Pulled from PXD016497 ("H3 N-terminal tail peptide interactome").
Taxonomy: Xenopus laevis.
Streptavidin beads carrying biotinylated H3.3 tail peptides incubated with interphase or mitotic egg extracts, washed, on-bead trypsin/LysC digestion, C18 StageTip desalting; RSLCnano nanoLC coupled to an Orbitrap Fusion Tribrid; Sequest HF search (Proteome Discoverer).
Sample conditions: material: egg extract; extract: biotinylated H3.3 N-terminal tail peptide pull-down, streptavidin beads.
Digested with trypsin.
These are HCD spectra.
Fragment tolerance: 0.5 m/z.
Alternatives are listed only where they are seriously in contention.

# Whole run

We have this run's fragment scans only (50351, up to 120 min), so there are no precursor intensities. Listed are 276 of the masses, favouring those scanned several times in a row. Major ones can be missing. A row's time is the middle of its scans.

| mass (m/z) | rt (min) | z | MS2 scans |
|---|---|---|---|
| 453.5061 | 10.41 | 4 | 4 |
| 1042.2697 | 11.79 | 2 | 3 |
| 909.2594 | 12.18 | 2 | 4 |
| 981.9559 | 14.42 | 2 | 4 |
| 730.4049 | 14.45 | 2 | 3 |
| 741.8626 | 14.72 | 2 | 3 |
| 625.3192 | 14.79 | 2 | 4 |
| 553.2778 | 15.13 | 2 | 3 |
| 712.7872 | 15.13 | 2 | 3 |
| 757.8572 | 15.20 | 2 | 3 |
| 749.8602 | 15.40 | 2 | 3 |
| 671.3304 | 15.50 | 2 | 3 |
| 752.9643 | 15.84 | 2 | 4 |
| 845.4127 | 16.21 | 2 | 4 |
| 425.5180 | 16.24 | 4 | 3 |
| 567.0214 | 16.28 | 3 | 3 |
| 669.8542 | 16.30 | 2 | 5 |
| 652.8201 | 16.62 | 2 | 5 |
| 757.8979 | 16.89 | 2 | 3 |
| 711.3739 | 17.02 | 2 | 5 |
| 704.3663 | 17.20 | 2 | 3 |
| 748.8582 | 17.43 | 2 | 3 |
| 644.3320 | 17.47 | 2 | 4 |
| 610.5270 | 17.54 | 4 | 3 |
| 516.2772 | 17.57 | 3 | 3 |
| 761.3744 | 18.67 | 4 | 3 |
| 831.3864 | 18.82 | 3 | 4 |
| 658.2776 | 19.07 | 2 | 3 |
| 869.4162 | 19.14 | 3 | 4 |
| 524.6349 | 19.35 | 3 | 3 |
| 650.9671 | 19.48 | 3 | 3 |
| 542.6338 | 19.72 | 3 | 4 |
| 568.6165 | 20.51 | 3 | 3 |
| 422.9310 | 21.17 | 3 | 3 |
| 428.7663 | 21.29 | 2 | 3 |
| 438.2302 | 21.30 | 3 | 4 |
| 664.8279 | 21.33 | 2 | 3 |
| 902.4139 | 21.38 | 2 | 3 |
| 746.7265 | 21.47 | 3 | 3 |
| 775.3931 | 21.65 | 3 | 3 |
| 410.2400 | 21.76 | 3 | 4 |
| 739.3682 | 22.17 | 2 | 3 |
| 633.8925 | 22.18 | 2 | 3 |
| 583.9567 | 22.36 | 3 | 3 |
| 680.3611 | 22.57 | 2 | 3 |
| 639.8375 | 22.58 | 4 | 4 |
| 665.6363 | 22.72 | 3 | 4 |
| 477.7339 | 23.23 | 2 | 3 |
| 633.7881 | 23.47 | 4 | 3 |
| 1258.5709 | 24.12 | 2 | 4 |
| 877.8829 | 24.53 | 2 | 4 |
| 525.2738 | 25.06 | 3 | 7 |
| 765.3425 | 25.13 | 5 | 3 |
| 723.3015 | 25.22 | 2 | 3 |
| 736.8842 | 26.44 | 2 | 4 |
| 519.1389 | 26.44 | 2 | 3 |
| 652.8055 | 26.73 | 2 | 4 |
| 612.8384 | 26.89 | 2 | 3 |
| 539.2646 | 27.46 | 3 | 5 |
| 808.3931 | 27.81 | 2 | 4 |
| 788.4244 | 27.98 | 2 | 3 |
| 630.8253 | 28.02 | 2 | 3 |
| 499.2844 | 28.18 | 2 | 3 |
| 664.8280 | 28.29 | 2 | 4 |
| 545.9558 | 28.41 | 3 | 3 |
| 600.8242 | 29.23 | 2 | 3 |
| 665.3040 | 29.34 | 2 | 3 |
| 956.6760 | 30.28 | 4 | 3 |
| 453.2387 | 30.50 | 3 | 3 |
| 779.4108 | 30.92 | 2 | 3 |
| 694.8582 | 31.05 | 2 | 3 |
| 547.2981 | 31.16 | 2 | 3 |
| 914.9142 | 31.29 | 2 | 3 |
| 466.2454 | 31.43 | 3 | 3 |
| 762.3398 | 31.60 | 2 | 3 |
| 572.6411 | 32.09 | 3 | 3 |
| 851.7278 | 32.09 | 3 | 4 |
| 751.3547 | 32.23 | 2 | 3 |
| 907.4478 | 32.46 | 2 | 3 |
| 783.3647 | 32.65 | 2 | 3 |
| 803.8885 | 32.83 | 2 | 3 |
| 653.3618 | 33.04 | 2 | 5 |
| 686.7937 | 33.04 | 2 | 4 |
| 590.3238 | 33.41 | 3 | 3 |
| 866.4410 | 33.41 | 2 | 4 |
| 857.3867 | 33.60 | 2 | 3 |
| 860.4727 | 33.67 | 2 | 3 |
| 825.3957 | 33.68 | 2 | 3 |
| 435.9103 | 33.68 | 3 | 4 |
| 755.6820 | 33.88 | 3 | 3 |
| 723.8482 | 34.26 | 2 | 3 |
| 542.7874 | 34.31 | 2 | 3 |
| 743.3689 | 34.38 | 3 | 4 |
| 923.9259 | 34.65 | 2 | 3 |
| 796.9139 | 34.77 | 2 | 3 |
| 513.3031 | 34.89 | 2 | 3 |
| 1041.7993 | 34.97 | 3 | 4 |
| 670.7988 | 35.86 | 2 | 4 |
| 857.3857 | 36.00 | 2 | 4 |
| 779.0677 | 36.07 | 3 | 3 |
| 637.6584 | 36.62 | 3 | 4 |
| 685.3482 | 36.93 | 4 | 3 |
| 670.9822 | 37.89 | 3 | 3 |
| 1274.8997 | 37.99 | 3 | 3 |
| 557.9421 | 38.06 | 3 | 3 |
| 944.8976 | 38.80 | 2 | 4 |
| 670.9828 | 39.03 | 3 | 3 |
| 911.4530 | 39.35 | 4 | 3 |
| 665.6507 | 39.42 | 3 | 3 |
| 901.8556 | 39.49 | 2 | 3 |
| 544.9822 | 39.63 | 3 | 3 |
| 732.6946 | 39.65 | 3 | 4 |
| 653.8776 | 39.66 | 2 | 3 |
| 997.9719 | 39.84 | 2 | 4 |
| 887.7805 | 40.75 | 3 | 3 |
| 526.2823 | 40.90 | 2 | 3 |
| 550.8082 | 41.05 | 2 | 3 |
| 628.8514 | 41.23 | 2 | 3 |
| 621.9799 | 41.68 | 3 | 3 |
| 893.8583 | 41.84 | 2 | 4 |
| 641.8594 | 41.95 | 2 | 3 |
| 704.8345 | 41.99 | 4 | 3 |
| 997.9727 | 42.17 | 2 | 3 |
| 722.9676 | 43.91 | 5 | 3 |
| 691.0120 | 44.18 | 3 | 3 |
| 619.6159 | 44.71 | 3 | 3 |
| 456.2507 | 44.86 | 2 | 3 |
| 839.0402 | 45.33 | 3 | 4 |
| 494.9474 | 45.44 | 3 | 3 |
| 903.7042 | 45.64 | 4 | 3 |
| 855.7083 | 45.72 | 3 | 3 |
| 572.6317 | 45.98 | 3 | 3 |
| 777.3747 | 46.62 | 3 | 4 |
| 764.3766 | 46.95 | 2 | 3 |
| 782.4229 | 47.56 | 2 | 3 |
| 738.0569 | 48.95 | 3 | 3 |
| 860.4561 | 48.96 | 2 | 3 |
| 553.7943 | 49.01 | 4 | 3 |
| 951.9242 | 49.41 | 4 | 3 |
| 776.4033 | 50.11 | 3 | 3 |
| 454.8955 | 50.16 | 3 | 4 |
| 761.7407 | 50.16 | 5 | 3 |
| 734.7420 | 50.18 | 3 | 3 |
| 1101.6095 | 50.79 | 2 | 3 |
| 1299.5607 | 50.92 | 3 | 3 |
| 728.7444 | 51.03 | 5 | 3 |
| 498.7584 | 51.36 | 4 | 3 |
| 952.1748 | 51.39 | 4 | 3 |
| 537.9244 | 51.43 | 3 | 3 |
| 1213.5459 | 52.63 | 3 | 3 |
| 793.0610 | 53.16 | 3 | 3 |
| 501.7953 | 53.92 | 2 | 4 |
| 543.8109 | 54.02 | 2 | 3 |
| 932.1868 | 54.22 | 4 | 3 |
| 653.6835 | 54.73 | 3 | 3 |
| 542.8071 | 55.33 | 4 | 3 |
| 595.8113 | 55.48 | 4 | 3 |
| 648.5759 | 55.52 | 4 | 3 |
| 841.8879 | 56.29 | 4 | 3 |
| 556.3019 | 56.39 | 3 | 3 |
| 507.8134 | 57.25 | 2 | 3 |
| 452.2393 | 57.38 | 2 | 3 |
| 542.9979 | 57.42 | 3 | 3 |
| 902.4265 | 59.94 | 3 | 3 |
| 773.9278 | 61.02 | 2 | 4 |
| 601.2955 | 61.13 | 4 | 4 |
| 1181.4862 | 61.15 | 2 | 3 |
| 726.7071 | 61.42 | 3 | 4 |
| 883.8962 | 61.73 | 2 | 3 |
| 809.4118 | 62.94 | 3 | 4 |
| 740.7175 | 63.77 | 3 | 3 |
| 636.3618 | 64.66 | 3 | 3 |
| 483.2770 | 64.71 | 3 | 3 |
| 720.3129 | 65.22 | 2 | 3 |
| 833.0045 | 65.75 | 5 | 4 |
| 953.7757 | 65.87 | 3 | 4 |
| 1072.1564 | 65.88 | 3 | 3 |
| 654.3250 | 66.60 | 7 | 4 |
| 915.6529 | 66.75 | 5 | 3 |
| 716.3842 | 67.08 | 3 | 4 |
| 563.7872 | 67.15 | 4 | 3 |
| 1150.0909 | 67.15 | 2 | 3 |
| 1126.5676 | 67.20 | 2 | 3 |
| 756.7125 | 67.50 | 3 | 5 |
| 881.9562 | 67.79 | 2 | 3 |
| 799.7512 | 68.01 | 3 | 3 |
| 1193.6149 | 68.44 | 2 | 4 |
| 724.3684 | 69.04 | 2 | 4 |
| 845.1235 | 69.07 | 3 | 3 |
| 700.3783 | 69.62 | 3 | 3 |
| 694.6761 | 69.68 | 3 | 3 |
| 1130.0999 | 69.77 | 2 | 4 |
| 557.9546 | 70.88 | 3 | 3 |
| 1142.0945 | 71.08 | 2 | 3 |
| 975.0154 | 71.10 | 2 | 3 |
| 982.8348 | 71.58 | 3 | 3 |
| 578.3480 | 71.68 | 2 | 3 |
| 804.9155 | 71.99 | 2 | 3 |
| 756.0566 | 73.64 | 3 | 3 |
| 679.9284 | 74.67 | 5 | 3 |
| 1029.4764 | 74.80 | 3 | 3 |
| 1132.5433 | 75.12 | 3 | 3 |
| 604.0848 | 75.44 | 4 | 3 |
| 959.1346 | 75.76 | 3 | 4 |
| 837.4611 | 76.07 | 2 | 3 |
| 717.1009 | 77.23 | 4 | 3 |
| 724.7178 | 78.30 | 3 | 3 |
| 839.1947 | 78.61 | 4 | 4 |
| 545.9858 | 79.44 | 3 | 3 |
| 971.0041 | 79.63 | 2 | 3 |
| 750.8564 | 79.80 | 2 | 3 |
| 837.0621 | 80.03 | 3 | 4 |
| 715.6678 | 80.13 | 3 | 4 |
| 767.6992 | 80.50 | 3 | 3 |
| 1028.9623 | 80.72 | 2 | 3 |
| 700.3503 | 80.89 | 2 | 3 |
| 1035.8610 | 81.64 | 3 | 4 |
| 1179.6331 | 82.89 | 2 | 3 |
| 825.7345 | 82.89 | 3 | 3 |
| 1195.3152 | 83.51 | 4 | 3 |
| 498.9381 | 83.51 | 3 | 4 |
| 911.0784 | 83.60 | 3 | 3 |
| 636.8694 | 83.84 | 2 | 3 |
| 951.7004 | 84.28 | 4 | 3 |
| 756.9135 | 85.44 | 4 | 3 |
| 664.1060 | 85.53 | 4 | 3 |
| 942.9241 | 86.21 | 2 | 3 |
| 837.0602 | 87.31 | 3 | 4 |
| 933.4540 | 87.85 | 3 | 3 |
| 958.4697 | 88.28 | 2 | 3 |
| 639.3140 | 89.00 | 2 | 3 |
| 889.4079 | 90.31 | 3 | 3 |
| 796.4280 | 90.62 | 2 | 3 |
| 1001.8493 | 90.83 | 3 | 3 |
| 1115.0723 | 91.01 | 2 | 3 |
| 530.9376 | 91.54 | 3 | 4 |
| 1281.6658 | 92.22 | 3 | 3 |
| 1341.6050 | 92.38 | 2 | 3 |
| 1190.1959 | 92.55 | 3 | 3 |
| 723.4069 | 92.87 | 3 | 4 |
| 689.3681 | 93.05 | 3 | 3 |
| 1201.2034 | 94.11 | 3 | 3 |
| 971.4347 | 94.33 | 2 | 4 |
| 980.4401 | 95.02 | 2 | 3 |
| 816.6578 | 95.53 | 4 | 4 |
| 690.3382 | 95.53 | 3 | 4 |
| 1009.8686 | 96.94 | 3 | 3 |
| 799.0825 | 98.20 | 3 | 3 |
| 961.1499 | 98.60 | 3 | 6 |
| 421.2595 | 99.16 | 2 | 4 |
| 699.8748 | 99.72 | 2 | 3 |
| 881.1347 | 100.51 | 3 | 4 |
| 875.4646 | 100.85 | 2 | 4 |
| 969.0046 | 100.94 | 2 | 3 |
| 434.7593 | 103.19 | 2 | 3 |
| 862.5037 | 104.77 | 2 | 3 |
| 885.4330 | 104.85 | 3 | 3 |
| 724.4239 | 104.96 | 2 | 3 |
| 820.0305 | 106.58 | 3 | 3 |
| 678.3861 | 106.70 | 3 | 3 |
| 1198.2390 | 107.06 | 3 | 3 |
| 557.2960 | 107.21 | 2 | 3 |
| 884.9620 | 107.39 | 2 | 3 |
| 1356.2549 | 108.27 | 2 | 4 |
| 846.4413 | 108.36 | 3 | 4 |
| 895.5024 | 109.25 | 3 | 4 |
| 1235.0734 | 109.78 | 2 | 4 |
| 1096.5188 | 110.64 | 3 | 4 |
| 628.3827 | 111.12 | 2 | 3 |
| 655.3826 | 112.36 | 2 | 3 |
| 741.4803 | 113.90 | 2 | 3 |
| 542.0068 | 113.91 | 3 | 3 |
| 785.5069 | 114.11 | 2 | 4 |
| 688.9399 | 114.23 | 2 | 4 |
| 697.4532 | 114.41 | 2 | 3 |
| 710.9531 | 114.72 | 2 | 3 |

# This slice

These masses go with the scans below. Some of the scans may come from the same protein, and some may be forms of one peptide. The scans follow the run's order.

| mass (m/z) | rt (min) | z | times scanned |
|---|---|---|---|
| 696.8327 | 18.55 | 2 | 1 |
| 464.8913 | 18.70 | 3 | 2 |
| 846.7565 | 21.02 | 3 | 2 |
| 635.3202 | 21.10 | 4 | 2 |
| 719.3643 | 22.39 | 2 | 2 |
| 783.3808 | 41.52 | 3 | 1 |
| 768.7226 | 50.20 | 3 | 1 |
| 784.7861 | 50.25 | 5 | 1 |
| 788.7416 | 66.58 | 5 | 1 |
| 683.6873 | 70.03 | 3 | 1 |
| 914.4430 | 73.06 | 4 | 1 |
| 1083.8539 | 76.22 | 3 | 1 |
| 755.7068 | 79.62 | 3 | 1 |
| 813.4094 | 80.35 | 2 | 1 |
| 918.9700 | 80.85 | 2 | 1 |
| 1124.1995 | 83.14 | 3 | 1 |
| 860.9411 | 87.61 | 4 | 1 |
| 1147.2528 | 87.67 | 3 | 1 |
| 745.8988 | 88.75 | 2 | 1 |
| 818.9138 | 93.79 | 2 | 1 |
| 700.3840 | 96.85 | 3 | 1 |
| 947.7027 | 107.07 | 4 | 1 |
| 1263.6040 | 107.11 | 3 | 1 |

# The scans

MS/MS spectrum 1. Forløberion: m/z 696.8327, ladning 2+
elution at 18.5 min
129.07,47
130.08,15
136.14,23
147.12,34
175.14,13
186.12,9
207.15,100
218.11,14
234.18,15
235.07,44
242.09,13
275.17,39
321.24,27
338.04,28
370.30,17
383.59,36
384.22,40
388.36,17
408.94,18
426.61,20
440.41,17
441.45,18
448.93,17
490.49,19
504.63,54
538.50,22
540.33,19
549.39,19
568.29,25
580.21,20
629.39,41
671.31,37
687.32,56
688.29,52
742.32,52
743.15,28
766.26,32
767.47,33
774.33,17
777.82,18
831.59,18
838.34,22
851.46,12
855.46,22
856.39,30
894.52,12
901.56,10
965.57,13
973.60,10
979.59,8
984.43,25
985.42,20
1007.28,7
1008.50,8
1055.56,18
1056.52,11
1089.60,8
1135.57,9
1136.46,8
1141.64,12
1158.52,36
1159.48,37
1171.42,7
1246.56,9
Putative peptide: SFCAEIAHNVSSK - 0.99
From: 60S ribosomal protein L32 (XELAEV_18023939mg, A0A974D5Y4)
Matched peaks:
* 147.12 = y1
* 234.18 = y2
* 321.24 = y3
* 671.31 = y6
* 742.32 = y7
* 855.46 = y8
* 984.43 = y9
* 1055.56 = y10
* 1158.52 = y11
* 235.07 = b2
* 338.04 = b3
* 1159.48 = b11
* 1246.56 = b12
* 129.07 = y1-H2O
* 207.15 = a2
* 580.21 = b11++ or y11++
* 743.15 = y7 13C
* 1056.52 = y10 13C

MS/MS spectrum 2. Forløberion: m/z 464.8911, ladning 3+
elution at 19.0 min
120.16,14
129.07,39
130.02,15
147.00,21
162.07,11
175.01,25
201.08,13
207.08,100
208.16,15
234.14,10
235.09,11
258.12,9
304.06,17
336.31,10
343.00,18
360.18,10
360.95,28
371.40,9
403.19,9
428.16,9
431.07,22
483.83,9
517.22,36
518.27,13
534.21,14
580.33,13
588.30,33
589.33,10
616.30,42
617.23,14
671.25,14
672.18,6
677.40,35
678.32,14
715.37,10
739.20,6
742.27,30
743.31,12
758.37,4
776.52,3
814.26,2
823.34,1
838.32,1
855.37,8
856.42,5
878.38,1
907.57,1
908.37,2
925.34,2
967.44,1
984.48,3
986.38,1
The same neutral mass as scan 1, at another charge and at about the same time. Shared peaks include scan 1's b2, y1, y2, y6, y7, y8 and y9.
Putative peptide: SFCAEIAHNVSSK - 0.99
From: 60S ribosomal protein L32 (XELAEV_18023939mg, A0A974D5Y4)
Matched peaks:
* 147.00 = y1
* 234.14 = y2
* 534.21 = y5
* 671.25 = y6
* 336.31 = y6++
* 742.27 = y7
* 855.37 = y8
* 428.16 = y8++
* 984.48 = y9
* 235.09 = b2
* 580.33 = b11++
* 129.07 = y1-H2O
* 304.06 = y3-NH3
* 403.19 = y4-NH3
* 517.22 = y5-NH3
* 483.83 = y9-H2O++
* 207.08 = a2
* 518.27 = y5-NH3 13C
* 672.18 = y6 13C
* 743.31 = y7 13C
* 856.42 = y8 13C

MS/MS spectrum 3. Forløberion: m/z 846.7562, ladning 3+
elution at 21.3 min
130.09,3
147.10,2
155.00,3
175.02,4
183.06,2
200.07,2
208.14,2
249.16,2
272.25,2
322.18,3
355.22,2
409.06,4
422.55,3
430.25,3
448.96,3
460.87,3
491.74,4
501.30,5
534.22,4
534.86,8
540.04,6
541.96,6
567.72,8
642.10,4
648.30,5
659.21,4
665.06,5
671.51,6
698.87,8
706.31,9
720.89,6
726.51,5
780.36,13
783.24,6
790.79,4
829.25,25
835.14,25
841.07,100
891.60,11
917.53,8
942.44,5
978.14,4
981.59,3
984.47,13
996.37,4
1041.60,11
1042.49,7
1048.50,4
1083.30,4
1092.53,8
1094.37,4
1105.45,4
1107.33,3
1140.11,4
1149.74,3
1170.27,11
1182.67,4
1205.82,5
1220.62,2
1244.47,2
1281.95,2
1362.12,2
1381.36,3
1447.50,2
Putative peptide: QAEQDGKLEEERLAAESITHGAR - 0.90
From: MGC132396 protein (tbcb.S, Q3KPK1)
Matched peaks:
* 175.02 = y1
* 706.31 = y13++
* 891.60 = y16++
* 984.47 = y18++
* 1170.27 = y21++
* 780.36 = y21+++
* 1205.82 = y22++
* 200.07 = b2
* 1182.67 = b22++
* 981.59 = b9-H2O
* 835.14 = y15++ or b15++
* 841.07 = precursor-H2O+++

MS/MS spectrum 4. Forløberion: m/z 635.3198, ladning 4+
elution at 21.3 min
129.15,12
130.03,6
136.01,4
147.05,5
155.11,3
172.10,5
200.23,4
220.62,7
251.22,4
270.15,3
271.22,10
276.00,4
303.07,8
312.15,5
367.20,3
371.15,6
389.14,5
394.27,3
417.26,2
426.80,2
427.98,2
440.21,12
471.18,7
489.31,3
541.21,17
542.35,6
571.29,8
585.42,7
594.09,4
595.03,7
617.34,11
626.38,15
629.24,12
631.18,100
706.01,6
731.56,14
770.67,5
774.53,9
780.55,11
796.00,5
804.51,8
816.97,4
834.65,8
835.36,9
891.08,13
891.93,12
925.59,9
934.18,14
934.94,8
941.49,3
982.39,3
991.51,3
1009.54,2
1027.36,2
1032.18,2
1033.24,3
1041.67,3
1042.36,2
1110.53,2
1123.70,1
The same neutral mass as scan 3, at another charge and at about the same time. The peaks in common include that scan's b2, y13++ and y21+++.
Putative peptide: QAEQDGKLEEERLAAESITHGAR - 0.99
From: MGC132396 protein (tbcb.S, Q3KPK1)
Matched peaks:
* 303.07 = y3
* 440.21 = y4
* 541.21 = y5
* 271.22 = y5++
* 941.49 = y9
* 706.01 = y13++
* 780.55 = y21+++
* 200.23 = b2
* 731.56 = y20-H2O+++
* 774.53 = y21-H2O+++
* 312.15 = b3-NH3
* 982.39 = b9-NH3
* 1110.53 = b10-H2O
* 934.18 = b17-H2O++
* 172.10 = a2
* 629.24 = b6 or b11++
* 835.36 = y15++ or b15++
* 631.18 = precursor-H2O++++
* 542.35 = y5 13C

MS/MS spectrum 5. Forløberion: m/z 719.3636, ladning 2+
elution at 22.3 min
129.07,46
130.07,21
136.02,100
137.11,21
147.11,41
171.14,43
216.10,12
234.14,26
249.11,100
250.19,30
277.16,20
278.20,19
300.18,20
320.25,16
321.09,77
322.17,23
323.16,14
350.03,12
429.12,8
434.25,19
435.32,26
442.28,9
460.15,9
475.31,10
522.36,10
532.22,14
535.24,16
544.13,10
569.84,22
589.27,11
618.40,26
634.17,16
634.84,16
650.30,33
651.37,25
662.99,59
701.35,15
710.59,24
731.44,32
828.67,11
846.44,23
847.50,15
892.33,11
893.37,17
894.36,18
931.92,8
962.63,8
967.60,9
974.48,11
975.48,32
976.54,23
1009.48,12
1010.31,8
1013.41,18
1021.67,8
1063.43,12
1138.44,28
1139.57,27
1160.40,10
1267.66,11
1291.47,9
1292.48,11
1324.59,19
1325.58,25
Putative peptide: IGEYEDLSRVEK - 0.99
From: MGC132396 protein (tbcb.S, Q3KPK1)
Matched peaks:
* 147.11 = y1
* 618.40 = y5
* 731.44 = y6
* 846.44 = y7
* 975.48 = y8
* 1138.44 = y9
* 569.84 = y9++
* 1267.66 = y10
* 1324.59 = y11
* 662.99 = y11++
* 171.14 = b2
* 300.18 = b3
* 1063.43 = b9
* 532.22 = b9++
* 1291.47 = b11
* 129.07 = y1-H2O
* 435.32 = a4
* 710.59 = precursor-H2O++
* 136.02 = imm(Y)
* 847.50 = y7 13C
* 976.54 = y8 13C

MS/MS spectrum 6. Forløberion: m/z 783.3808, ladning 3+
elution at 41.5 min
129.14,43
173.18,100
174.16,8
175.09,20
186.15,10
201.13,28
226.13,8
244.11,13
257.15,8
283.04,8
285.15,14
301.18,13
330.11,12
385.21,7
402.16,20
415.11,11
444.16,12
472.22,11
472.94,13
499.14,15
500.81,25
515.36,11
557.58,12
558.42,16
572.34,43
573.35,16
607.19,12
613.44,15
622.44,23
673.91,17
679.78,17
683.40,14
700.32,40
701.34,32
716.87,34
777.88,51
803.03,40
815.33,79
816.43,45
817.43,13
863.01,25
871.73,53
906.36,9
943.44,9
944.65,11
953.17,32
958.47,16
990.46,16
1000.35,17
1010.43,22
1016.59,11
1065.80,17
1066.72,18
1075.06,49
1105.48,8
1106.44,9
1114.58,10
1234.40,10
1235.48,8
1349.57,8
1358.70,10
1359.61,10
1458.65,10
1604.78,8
Putative peptide: SLENYHFVDENGKDQGINIR - 0.99
From: Clathrin interactor 1 S homeolog (clint1.S, Q63ZU4)
Matched peaks:
* 175.09 = y1
* 402.16 = y3
* 515.36 = y4
* 572.34 = y5
* 700.32 = y6
* 815.33 = y7
* 943.44 = y8
* 472.22 = y8++
* 1000.35 = y9
* 500.81 = y9++
* 1114.58 = y10
* 557.58 = y10++
* 622.44 = y11++
* 415.11 = y11+++
* 1358.70 = y12
* 679.78 = y12++
* 1604.78 = y14
* 803.03 = y14++
* 871.73 = y15++
* 953.17 = y16++
* 1010.43 = y17++
* 673.91 = y17+++
* 716.87 = y18+++
* 201.13 = b2
* 330.11 = b3
* 444.16 = b4
* 607.19 = b5
* 990.46 = b8
* 1105.48 = b9
* 1234.40 = b10
* 385.21 = y3-NH3
* 683.40 = y6-NH3
* 613.44 = y11-H2O++
* 173.18 = a2
* 573.35 = y5 13C
* 816.43 = y7 13C
* 1235.48 = b10 13C
* 1359.61 = y12 13C

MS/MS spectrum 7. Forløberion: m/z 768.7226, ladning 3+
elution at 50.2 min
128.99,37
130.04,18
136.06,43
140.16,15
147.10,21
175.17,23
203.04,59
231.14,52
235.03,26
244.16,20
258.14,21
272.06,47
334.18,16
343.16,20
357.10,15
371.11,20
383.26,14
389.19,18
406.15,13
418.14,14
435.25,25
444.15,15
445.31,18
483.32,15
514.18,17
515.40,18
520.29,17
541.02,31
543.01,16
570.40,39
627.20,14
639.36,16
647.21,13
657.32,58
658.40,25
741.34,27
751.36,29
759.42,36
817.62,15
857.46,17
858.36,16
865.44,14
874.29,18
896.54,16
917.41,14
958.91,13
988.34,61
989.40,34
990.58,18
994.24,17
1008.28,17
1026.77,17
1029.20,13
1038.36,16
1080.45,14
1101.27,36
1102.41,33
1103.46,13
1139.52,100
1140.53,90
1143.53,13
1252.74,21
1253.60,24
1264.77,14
Putative peptide: TESAMAQSFVIPEQKPGIDQK - 0.99
From: Reticulon (XELAEV_18026089mg, A0A974HII8)
Matched peaks:
* 147.10 = y1
* 657.32 = y6
* 1139.52 = y10
* 570.40 = y10++
* 1252.74 = y11
* 627.20 = y11++
* 857.46 = y15++
* 958.91 = y17++
* 994.24 = y18++
* 231.14 = b2
* 389.19 = b4
* 520.29 = b5
* 258.14 = y2-NH3
* 371.11 = b4-H2O
* 751.36 = b14-H2O++
* 203.04 = a2
* 639.36 = y6-H2O or y17+++
* 658.40 = y6 13C
* 1140.53 = y10 13C

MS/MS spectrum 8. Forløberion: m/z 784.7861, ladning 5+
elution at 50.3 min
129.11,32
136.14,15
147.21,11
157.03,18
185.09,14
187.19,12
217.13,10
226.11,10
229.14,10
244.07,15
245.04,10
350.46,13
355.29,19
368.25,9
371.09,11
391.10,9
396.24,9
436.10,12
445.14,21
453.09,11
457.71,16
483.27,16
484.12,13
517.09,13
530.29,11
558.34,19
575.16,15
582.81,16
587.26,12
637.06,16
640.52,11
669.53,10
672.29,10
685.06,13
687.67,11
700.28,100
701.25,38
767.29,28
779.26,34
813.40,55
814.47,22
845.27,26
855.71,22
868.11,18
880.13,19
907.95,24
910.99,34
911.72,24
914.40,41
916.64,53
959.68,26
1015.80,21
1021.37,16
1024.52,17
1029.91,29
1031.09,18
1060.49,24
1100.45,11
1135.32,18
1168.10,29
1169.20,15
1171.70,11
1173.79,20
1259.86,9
Putative peptide: ALDQFKEEVIFSDKGYVVEHPTSQQETISEEHAK isolated at M+1 - 0.98
From: Reticulon (XELAEV_18026089mg, A0A974HII8)
Matched peaks:
* 147.21 = y1
* 355.29 = y3
* 700.28 = y6
* 813.40 = y7
* 914.40 = y8
* 457.71 = y8++
* 1135.32 = y20++
* 185.09 = b2
* 575.16 = b5
* 1060.49 = b9
* 587.26 = b10++
* 1168.10 = b20++
* 779.26 = b20+++
* 129.11 = y1-H2O
* 157.03 = a2
* 136.14 = imm(Y)
* 701.25 = y6 13C
* 814.47 = y7 13C

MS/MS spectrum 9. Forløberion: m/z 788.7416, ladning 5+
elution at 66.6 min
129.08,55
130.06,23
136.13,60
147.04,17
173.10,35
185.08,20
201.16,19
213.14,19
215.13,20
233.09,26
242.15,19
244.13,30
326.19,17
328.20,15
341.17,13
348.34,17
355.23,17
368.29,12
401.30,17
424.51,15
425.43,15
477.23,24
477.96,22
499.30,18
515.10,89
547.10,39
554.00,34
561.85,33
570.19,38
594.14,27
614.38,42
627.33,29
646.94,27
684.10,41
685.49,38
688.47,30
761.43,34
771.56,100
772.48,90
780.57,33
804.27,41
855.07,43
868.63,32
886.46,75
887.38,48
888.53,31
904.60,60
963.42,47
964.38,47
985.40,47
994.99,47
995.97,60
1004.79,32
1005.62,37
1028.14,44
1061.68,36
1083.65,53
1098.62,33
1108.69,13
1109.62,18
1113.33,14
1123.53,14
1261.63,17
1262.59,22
Putative peptide: WNRHDDSSDNFCEVDDEESPDAEYVDLLKNPER isolated at M+1 - 0.50; or none of these - 0.50
From: ERO1-like protein alpha (ero1a, Q6DD71), if the peptide is right
Matched peaks:
* 401.30 = y3
* 201.16 = y3++
* 515.10 = y4
* 1083.65 = y9
* 594.14 = b4
* 355.23 = b5++
* 1113.33 = b9
* 614.38 = b10++
* 1108.69 = y19-H2O++
* 136.13 = imm(Y)

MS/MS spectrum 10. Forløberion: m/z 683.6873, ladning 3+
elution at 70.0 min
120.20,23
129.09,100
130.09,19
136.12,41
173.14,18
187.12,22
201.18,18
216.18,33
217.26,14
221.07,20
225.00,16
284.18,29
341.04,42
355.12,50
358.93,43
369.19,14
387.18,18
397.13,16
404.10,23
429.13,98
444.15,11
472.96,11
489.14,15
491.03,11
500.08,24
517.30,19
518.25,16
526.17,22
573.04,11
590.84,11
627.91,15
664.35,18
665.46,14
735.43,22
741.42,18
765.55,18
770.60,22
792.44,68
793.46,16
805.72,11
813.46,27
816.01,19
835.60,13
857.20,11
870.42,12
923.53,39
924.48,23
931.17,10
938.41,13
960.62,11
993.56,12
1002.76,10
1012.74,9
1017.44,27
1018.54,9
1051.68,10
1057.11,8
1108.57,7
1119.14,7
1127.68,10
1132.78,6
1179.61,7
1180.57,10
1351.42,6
Putative peptide: SKPWIEEQQMGAFLSVAK - 0.99
From: Cytosol aminopeptidase (lap3.L, Q6NU90)
Matched peaks:
* 404.10 = y4
* 517.30 = y5
* 664.35 = y6
* 735.43 = y7
* 792.44 = y8
* 923.53 = y9
* 1051.68 = y10
* 526.17 = y10++
* 1179.61 = y11
* 216.18 = b2
* 741.42 = b6
* 870.42 = b7
* 129.09 = y1-H2O
* 387.18 = y4-NH3
* 1108.57 = b9-H2O
* 120.20 = imm(F)
* 793.46 = y8 13C
* 924.48 = y9 13C

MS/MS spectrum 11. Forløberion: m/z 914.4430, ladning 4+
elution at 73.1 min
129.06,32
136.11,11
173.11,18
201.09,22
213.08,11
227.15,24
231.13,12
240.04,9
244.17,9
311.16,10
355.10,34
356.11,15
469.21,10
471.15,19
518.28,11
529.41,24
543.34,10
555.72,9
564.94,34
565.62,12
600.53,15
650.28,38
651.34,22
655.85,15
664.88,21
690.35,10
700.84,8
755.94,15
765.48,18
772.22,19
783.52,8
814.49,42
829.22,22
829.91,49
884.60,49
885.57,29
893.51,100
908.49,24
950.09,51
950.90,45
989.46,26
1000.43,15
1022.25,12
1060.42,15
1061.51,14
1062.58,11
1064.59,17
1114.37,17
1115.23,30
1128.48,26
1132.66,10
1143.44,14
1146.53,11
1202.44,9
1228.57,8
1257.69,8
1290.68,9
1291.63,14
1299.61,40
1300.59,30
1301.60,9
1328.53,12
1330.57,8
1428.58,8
Putative peptide: AEPEKPPSYEEAVTEVLQDQDPAAAADLGDSKQR - 0.90
From: Reticulon (XELAEV_18026089mg, A0A974HII8)
Matched peaks:
* 518.28 = y4
* 690.35 = y6
* 989.46 = y9
* 1060.42 = y10
* 1202.44 = y12
* 1299.61 = y13
* 650.28 = y13++
* 893.51 = y17++
* 950.09 = y18++
* 201.09 = b2
* 1128.48 = b10
* 564.94 = b10++
* 1257.69 = b11
* 664.88 = b12++
* 884.60 = y17-H2O++
* 173.11 = a2
* 829.22 = b15++ or y16++
* 1328.53 = b12 or y25++
* 136.11 = imm(Y)
* 1300.59 = y13 13C

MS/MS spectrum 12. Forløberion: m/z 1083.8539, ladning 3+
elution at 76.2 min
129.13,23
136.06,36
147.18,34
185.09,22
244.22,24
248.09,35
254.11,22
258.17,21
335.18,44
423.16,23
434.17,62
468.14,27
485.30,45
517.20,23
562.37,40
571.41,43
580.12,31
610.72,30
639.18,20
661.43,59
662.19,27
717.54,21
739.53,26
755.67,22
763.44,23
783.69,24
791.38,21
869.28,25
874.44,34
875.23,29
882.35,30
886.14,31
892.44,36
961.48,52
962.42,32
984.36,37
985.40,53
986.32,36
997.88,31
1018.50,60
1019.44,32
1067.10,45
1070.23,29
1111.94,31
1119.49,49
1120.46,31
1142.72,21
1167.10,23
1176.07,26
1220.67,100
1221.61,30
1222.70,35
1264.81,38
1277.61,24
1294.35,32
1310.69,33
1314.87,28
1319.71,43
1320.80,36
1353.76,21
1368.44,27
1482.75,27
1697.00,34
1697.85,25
Putative peptide: VATVNPFYDESAQESEYVTTGATQVQVSTK - 0.99
From: Reticulon (XELAEV_18026089mg, A0A974HII8)
Matched peaks:
* 147.18 = y1
* 248.09 = y2
* 335.18 = y3
* 434.17 = y4
* 562.37 = y5
* 661.43 = y6
* 961.48 = y9
* 1018.50 = y10
* 1119.49 = y11
* 1220.67 = y12
* 1319.71 = y13
* 1482.75 = y14
* 485.30 = b5
* 892.44 = b8
* 129.13 = y1-H2O
* 254.11 = b3-H2O
* 468.14 = b5-NH3
* 874.44 = b8-H2O
* 1277.61 = b12-NH3
* 244.22 = a3
* 136.06 = imm(Y)
* 962.42 = y9 13C
* 1019.44 = y10 13C
* 1120.46 = y11 13C
* 1221.61 = y12 13C
* 1320.80 = y13 13C

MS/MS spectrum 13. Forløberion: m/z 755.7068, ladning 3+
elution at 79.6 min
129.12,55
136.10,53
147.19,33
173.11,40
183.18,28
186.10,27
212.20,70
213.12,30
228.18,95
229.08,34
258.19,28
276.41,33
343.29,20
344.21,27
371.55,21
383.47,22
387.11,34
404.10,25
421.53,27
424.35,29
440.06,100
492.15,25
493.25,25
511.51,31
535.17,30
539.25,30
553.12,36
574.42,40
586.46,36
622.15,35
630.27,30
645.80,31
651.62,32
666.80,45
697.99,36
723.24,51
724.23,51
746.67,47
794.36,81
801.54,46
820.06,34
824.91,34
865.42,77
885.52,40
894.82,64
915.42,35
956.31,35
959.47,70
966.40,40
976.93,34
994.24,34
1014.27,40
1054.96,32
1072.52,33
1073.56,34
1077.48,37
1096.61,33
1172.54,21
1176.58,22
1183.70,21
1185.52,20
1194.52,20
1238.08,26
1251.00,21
Putative peptide: LNYEPNIDLVQTAATSMQEK - 0.99
From: Reticulon (XELAEV_18026089mg, A0A974HII8)
Matched peaks:
* 147.19 = y1
* 404.10 = y3
* 535.17 = y4
* 622.15 = y5
* 723.24 = y6
* 794.36 = y7
* 865.42 = y8
* 966.40 = y9
* 824.91 = y15++
* 228.18 = b2
* 959.47 = b8
* 1072.52 = b9
* 586.46 = b10++
* 129.12 = y1-H2O
* 258.19 = y2-H2O
* 1176.58 = y11-NH3
* 539.25 = y10-NH3++ or y10-H2O++
* 136.10 = imm(Y)

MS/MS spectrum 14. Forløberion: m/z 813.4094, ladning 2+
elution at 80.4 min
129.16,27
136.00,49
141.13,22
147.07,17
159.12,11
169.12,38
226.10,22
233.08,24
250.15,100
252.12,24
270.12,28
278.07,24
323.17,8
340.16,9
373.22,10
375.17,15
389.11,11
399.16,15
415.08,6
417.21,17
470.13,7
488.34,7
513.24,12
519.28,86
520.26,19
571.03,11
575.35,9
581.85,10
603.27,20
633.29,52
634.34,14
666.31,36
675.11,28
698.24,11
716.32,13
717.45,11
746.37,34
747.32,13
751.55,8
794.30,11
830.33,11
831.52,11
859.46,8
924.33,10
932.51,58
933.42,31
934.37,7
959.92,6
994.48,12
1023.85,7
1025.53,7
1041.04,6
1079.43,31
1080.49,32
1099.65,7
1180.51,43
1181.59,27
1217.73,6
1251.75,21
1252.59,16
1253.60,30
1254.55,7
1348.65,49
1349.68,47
Putative peptide: NYPATFWINPQFK - 0.99
From: Calpain-1 catalytic subunit (MGC81785, Q6AX93)
Matched peaks:
* 147.07 = y1
* 519.28 = y4
* 633.29 = y5
* 746.37 = y6
* 932.51 = y7
* 1079.43 = y8
* 1180.51 = y9
* 1251.75 = y10
* 1348.65 = y11
* 675.11 = y11++
* 278.07 = b2
* 375.17 = b3
* 581.85 = y9-H2O++
* 250.15 = a2
* 136.00 = imm(Y)
* 159.12 = imm(W)
* 520.26 = y4 13C
* 634.34 = y5 13C
* 747.32 = y6 13C
* 933.42 = y7 13C
* 1181.59 = y9 13C
* 1252.59 = y10 13C
* 1349.68 = y11 13C

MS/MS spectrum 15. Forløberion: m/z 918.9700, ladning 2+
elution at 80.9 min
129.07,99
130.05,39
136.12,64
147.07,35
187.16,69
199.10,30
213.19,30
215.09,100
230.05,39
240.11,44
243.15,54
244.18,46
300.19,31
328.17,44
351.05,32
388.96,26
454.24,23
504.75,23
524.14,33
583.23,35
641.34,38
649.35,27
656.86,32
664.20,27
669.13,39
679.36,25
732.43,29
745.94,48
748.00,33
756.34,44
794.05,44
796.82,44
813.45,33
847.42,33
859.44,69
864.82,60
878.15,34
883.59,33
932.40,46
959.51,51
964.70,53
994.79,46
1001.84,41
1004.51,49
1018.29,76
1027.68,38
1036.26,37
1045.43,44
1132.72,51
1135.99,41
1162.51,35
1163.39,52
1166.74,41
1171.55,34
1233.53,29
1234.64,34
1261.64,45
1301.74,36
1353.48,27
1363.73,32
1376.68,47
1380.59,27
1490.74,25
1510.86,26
Putative peptide: TLIEFATRLSEDNQTV - 0.99
From: Cytosol aminopeptidase (lap3.L, Q6NU90)
Matched peaks:
* 1162.51 = y10
* 1233.53 = y11
* 1380.59 = y12
* 215.09 = b2
* 328.17 = b3
* 932.40 = b8
* 1132.72 = b10
* 1261.64 = b11
* 1376.68 = b12
* 1490.74 = b13
* 187.16 = a2
* 300.19 = a3

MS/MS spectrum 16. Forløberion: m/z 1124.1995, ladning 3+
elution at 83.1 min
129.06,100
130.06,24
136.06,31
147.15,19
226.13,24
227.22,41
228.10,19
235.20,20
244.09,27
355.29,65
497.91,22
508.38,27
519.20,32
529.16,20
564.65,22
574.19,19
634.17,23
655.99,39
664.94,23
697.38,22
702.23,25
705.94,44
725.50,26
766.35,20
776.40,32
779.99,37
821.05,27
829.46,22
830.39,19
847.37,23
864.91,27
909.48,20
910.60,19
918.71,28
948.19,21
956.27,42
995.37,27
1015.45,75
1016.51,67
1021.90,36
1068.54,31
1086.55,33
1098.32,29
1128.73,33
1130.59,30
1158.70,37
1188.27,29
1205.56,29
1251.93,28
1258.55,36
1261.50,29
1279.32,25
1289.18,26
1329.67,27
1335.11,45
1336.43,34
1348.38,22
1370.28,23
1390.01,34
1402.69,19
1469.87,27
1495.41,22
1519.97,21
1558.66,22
Against scan 11, this peptide measures about 284.17 Da lighter. Recurring here: that scan's b10, b10++ and b12++. Shifted by that mass, divided by the ion's charge: scan 11's y10 to 776.40 (y8 here), y13 to 1015.45 (y11 here), y13++ to 508.38 (y11++ here).
Putative peptide: AEPEKPPSYEEAVTEVLQDQDPAAAADLGDSK - 0.90
From: Reticulon (XELAEV_18026089mg, A0A974HII8)
Matched peaks:
* 147.15 = y1
* 519.20 = y5
* 634.17 = y6
* 776.40 = y8
* 847.37 = y9
* 1015.45 = y11
* 508.38 = y11++
* 1130.59 = y12
* 1258.55 = y13
* 1021.90 = y20++
* 1128.73 = b10
* 564.65 = b10++
* 664.94 = b12++
* 129.06 = y1-H2O
* 1289.18 = b24-H2O++
* 829.46 = b15++ or y9-H2O
* 136.06 = imm(Y)

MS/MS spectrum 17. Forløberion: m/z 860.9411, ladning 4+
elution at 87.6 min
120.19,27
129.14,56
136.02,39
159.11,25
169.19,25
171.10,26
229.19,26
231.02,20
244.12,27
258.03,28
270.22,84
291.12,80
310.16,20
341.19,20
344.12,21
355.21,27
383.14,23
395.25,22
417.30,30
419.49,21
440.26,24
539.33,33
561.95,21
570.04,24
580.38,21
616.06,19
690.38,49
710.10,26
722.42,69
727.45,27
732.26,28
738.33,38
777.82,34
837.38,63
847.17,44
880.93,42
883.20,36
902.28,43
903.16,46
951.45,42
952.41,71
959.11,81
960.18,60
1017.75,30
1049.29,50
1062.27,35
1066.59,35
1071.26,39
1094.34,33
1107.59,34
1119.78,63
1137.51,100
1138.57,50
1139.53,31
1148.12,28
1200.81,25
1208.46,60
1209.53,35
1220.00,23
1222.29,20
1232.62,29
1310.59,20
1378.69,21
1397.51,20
Putative peptide: GLVLGVYEKEKEEESLILTTAGEN(+0.98)FDNAVSGK - 0.45; or GLVLGVYEKEKEEESLILTTAGENFDNAVSGK isolated at M+1 - 0.25; or none of these - 0.30
Either deamidation, or the instrument picked a heavier isotope.
From: Cytosol aminopeptidase (lap3.L, Q6NU90), if the peptide is right
Matched peaks for the first candidate:
* 291.12 = y3
* 690.38 = y7
* 837.38 = y8
* 419.49 = y8++
* 952.41 = y9
* 570.04 = y11++
* 1209.53 = y12
* 1310.59 = y13
* 171.10 = b2
* 270.22 = b3
* 383.14 = b4
* 440.26 = b5
* 539.33 = b6
* 902.28 = b16++
* 959.11 = b17++
* 129.14 = y1-H2O
* 1232.62 = y23-H2O++
* 1107.59 = b20-H2O++
* 355.21 = a4
* 120.19 = imm(F)
* 136.02 = imm(Y)

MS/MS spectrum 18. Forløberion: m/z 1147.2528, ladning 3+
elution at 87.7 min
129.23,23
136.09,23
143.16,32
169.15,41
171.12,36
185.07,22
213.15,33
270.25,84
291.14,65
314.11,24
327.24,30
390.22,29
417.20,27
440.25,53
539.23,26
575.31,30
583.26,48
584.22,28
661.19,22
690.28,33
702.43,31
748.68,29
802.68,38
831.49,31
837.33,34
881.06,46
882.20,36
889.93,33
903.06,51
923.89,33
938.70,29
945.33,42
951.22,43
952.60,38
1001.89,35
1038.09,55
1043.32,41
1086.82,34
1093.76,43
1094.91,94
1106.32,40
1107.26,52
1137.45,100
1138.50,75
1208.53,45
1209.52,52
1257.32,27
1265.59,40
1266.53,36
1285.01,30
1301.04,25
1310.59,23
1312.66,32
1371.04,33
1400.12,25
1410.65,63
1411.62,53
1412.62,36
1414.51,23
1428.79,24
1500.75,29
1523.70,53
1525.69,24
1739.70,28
Putative peptide: GLVLGVYEKEKEEESLILTTAGENFDNAVSGK - 0.99
From: Cytosol aminopeptidase (lap3.L, Q6NU90)
Matched peaks:
* 291.14 = y3
* 390.22 = y4
* 575.31 = y6
* 690.28 = y7
* 837.33 = y8
* 1137.45 = y11
* 1208.53 = y12
* 1410.65 = y14
* 1523.70 = y15
* 1500.75 = y27++
* 171.12 = b2
* 270.25 = b3
* 440.25 = b5
* 539.23 = b6
* 702.43 = b7
* 831.49 = b8
* 802.68 = b14++
* 1525.69 = b28++
* 143.16 = a2
* 136.09 = imm(Y)
* 1138.50 = y11 13C
* 1411.62 = y14 13C

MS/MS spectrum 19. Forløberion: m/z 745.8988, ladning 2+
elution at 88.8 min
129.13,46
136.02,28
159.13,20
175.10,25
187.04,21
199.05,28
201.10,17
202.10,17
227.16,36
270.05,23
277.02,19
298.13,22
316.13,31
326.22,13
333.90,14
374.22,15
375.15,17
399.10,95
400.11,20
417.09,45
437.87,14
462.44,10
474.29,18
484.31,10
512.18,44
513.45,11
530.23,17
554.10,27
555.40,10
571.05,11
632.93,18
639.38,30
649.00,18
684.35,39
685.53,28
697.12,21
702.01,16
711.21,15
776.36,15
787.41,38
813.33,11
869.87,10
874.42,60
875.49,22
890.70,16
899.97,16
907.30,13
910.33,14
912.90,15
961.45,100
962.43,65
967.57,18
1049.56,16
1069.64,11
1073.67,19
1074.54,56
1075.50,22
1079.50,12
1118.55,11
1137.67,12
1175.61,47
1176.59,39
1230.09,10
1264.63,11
Putative peptide: (+42.01)-SSVTLSSCPIVTVR - 0.99
From: MGC132396 protein (tbcb.S, Q3KPK1)
Matched peaks:
* 175.10 = y1
* 375.15 = y3
* 474.29 = y4
* 684.35 = y6
* 787.41 = y7
* 874.42 = y8
* 437.87 = y8++
* 961.45 = y9
* 1074.54 = y10
* 1175.61 = y11
* 316.13 = b3
* 417.09 = b4
* 530.23 = b5
* 199.05 = b2-H2O
* 298.13 = b3-H2O
* 399.10 = b4-H2O
* 512.18 = b5-H2O
* 400.11 = b4-H2O 13C
* 875.49 = y8 13C
* 962.43 = y9 13C
* 1075.50 = y10 13C
* 1176.59 = y11 13C

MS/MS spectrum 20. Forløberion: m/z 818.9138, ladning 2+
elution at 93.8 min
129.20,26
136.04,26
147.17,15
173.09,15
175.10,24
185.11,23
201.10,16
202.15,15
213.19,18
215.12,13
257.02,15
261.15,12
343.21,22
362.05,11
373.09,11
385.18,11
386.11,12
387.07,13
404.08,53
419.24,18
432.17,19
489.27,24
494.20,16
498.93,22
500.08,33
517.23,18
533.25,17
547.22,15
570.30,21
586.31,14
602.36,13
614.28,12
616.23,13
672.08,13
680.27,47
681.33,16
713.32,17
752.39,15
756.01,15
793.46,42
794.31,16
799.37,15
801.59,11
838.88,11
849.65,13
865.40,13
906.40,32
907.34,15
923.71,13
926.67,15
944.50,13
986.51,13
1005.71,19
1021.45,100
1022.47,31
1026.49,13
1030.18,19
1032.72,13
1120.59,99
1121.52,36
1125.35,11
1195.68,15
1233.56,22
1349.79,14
Putative peptide: SSNDLVDLLFNSGQK - 0.99
From: a variant or close relative of Clathrin interactor 1 S homeolog (clint1.S, Q63ZU4)
Matched peaks:
* 147.17 = y1
* 419.24 = y4
* 533.25 = y5
* 680.27 = y6
* 793.46 = y7
* 906.40 = y8
* 1021.45 = y9
* 1120.59 = y10
* 1233.56 = y11
* 175.10 = b2
* 404.08 = b4
* 517.23 = b5
* 616.23 = b6
* 386.11 = b4-H2O
* 387.07 = b4-NH3
* 500.08 = b5-NH3
* 713.32 = b7-H2O
* 261.15 = a3
* 489.27 = a5
* 681.33 = y6 13C
* 794.31 = y7 13C
* 907.34 = y8 13C
* 1022.47 = y9 13C
* 1121.52 = y10 13C

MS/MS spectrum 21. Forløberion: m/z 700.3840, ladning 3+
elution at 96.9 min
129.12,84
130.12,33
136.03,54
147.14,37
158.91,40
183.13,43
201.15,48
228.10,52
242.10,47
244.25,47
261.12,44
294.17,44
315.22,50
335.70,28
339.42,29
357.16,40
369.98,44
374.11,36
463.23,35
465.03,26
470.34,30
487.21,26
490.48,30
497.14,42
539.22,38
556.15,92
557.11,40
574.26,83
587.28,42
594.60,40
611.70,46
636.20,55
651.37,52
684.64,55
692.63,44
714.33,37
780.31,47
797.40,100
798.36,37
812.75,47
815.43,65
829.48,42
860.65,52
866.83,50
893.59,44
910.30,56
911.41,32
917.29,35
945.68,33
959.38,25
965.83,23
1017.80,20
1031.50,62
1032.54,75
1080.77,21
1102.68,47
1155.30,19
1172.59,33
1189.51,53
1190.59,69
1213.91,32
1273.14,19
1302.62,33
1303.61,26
Putative peptide: QLAGADLQISASELQSILNK - 0.99
From: Calpain-1 catalytic subunit (MGC81785, Q6AX93)
Matched peaks:
* 147.14 = y1
* 261.12 = y2
* 374.11 = y3
* 487.21 = y4
* 574.26 = y5
* 815.43 = y7
* 1031.50 = y9
* 1102.68 = y10
* 1189.51 = y11
* 1302.62 = y12
* 242.10 = b2
* 556.15 = b6
* 797.40 = b8
* 470.34 = y4-NH3
* 490.48 = b10-H2O++
* 557.11 = b6 13C
* 798.36 = b8 13C
* 1303.61 = y12 13C

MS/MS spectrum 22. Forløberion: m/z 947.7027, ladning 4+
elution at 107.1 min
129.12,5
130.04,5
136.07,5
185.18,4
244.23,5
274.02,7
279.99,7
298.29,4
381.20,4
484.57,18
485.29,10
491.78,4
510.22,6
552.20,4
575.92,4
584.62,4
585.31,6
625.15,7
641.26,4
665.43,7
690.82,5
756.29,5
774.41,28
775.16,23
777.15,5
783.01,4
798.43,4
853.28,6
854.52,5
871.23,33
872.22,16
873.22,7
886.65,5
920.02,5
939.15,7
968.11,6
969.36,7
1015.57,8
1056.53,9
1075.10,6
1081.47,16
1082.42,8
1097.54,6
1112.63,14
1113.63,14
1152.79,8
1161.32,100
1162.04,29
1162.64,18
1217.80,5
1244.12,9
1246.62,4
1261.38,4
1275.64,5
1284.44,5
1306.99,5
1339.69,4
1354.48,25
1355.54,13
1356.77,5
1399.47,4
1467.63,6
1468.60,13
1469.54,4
Putative peptide: HGSVEMDDPLSADLPPEEVLSETEIDEGFKNLFK - 0.90
From: Calpain-1 catalytic subunit (MGC81785, Q6AX93)
Matched peaks:
* 491.78 = y8++
* 1097.54 = y9
* 1339.69 = y11
* 1112.63 = y19++
* 1161.32 = y20++
* 774.41 = y20+++
* 381.20 = b4
* 510.22 = b5
* 641.26 = b6
* 756.29 = b7
* 871.23 = b8
* 484.57 = b9++
* 1081.47 = b10
* 1354.48 = b13
* 1467.63 = b14
* 783.01 = b15++
* 1468.60 = b27++
* 129.12 = y1-H2O
* 872.22 = b8 13C
* 1082.42 = b10 13C
* 1355.54 = b13 13C

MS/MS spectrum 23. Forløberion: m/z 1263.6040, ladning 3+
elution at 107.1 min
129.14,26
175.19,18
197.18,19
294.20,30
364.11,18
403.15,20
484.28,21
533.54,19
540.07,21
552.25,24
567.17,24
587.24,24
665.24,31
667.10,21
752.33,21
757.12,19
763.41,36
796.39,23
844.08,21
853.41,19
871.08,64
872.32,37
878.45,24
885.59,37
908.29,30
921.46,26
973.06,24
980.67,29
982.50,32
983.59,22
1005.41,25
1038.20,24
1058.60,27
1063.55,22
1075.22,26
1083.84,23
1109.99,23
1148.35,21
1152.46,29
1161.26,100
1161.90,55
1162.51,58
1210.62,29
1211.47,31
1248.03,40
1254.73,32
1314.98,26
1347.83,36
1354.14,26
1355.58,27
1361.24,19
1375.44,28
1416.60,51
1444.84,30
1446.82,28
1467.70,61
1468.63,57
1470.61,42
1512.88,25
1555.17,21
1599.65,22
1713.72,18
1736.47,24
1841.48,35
Putative peptide: HGSVEMDDPLSADLPPEEVLSETEIDEGFKNLFK isolated at M+1 - 0.90
From: Calpain-1 catalytic subunit (MGC81785, Q6AX93)
Matched peaks:
* 294.20 = y2
* 796.39 = y6
* 853.41 = y7
* 982.50 = y8
* 1210.62 = y10
* 885.59 = y15++
* 1161.26 = y20++
* 1354.14 = y24++
* 1467.70 = b14
* 1109.99 = b21++
* 129.14 = y1-H2O
* 983.59 = y8 13C
* 1468.63 = b14 13C

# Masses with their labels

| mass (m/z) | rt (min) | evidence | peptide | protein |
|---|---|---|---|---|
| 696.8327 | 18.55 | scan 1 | SFCAEIAHNVSSK | 60S ribosomal protein L32 (A0A974D5Y4) |
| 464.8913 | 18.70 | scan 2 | SFCAEIAHNVSSK | 60S ribosomal protein L32 (A0A974D5Y4) |
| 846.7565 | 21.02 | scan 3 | QAEQDGKLEEERLAAESITHGAR | tbcb.S |
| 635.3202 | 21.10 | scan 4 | QAEQDGKLEEERLAAESITHGAR | tbcb.S |
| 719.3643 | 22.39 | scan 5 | IGEYEDLSRVEK | tbcb.S |
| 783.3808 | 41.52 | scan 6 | SLENYHFVDENGKDQGINIR | clint1.S |
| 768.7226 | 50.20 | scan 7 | TESAMAQSFVIPEQKPGIDQK | Reticulon (A0A974HII8) |
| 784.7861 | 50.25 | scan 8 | ALDQFKEEVIFSDKGYVVEHPTSQQETISEEHAK isolated at M+1 | Reticulon (A0A974HII8) |
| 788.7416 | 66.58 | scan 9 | WNRHDDSSDNFCEVDDEESPDAEYVDLLKNPER isolated at M+1 (uncertain) | ero1a, if the peptide is right |
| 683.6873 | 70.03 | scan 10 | SKPWIEEQQMGAFLSVAK | lap3.L |
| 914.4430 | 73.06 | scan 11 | AEPEKPPSYEEAVTEVLQDQDPAAAADLGDSKQR | Reticulon (A0A974HII8) |
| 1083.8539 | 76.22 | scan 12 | VATVNPFYDESAQESEYVTTGATQVQVSTK | Reticulon (A0A974HII8) |
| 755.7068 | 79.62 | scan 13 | LNYEPNIDLVQTAATSMQEK | Reticulon (A0A974HII8) |
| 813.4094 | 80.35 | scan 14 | NYPATFWINPQFK | Calpain-1 catalytic subunit (Q6AX93) |
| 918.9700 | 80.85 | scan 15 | TLIEFATRLSEDNQTV | lap3.L |
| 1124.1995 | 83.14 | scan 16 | AEPEKPPSYEEAVTEVLQDQDPAAAADLGDSK | Reticulon (A0A974HII8) |
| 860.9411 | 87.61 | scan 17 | GLVLGVYEKEKEEESLILTTAGEN(+0.98)FDNAVSGK (only a guess) | lap3.L, if the peptide is right |
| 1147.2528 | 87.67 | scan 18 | GLVLGVYEKEKEEESLILTTAGENFDNAVSGK | lap3.L |
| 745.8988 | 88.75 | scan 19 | (+42.01)-SSVTLSSCPIVTVR | tbcb.S |
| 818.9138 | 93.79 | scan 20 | SSNDLVDLLFNSGQK | a variant or close relative of clint1.S |
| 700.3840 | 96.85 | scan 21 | QLAGADLQISASELQSILNK | Calpain-1 catalytic subunit (Q6AX93) |
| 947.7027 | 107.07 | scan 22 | HGSVEMDDPLSADLPPEEVLSETEIDEGFKNLFK | Calpain-1 catalytic subunit (Q6AX93) |
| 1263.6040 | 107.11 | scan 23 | HGSVEMDDPLSADLPPEEVLSETEIDEGFKNLFK isolated at M+1 | Calpain-1 catalytic subunit (Q6AX93) |

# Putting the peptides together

- Scans 3, 4, 5 and 19: 3 peptides of MGC132396 protein (tbcb.S, Q3KPK1). These scans cover residues 2-15, 96-107 and 143-165 of its 246 residues.
- Scans 6 and 20: 2 peptides of Clathrin interactor 1 S homeolog (clint1.S, Q63ZU4) or of its close relatives.
- Scans 7, 8, 11, 12, 13 and 16: 6 peptides of Reticulon (XELAEV_18026089mg, A0A974HII8). These scans cover residues 208-241, 388-417, 442-461, 521-554 and 632-652 of its 1024 residues.
- Scans 10, 15 and 18: 3 peptides of Cytosol aminopeptidase (lap3.L, Q6NU90). These scans cover residues 9-40, 210-227 and 480-495 of its 495 residues. Scan 17 may belong here too.
- Scans 14, 21, 22 and 23: 3 peptides of Calpain-1 catalytic subunit (MGC81785, Q6AX93). These scans cover residues 386-398 and 518-571 of its 713 residues.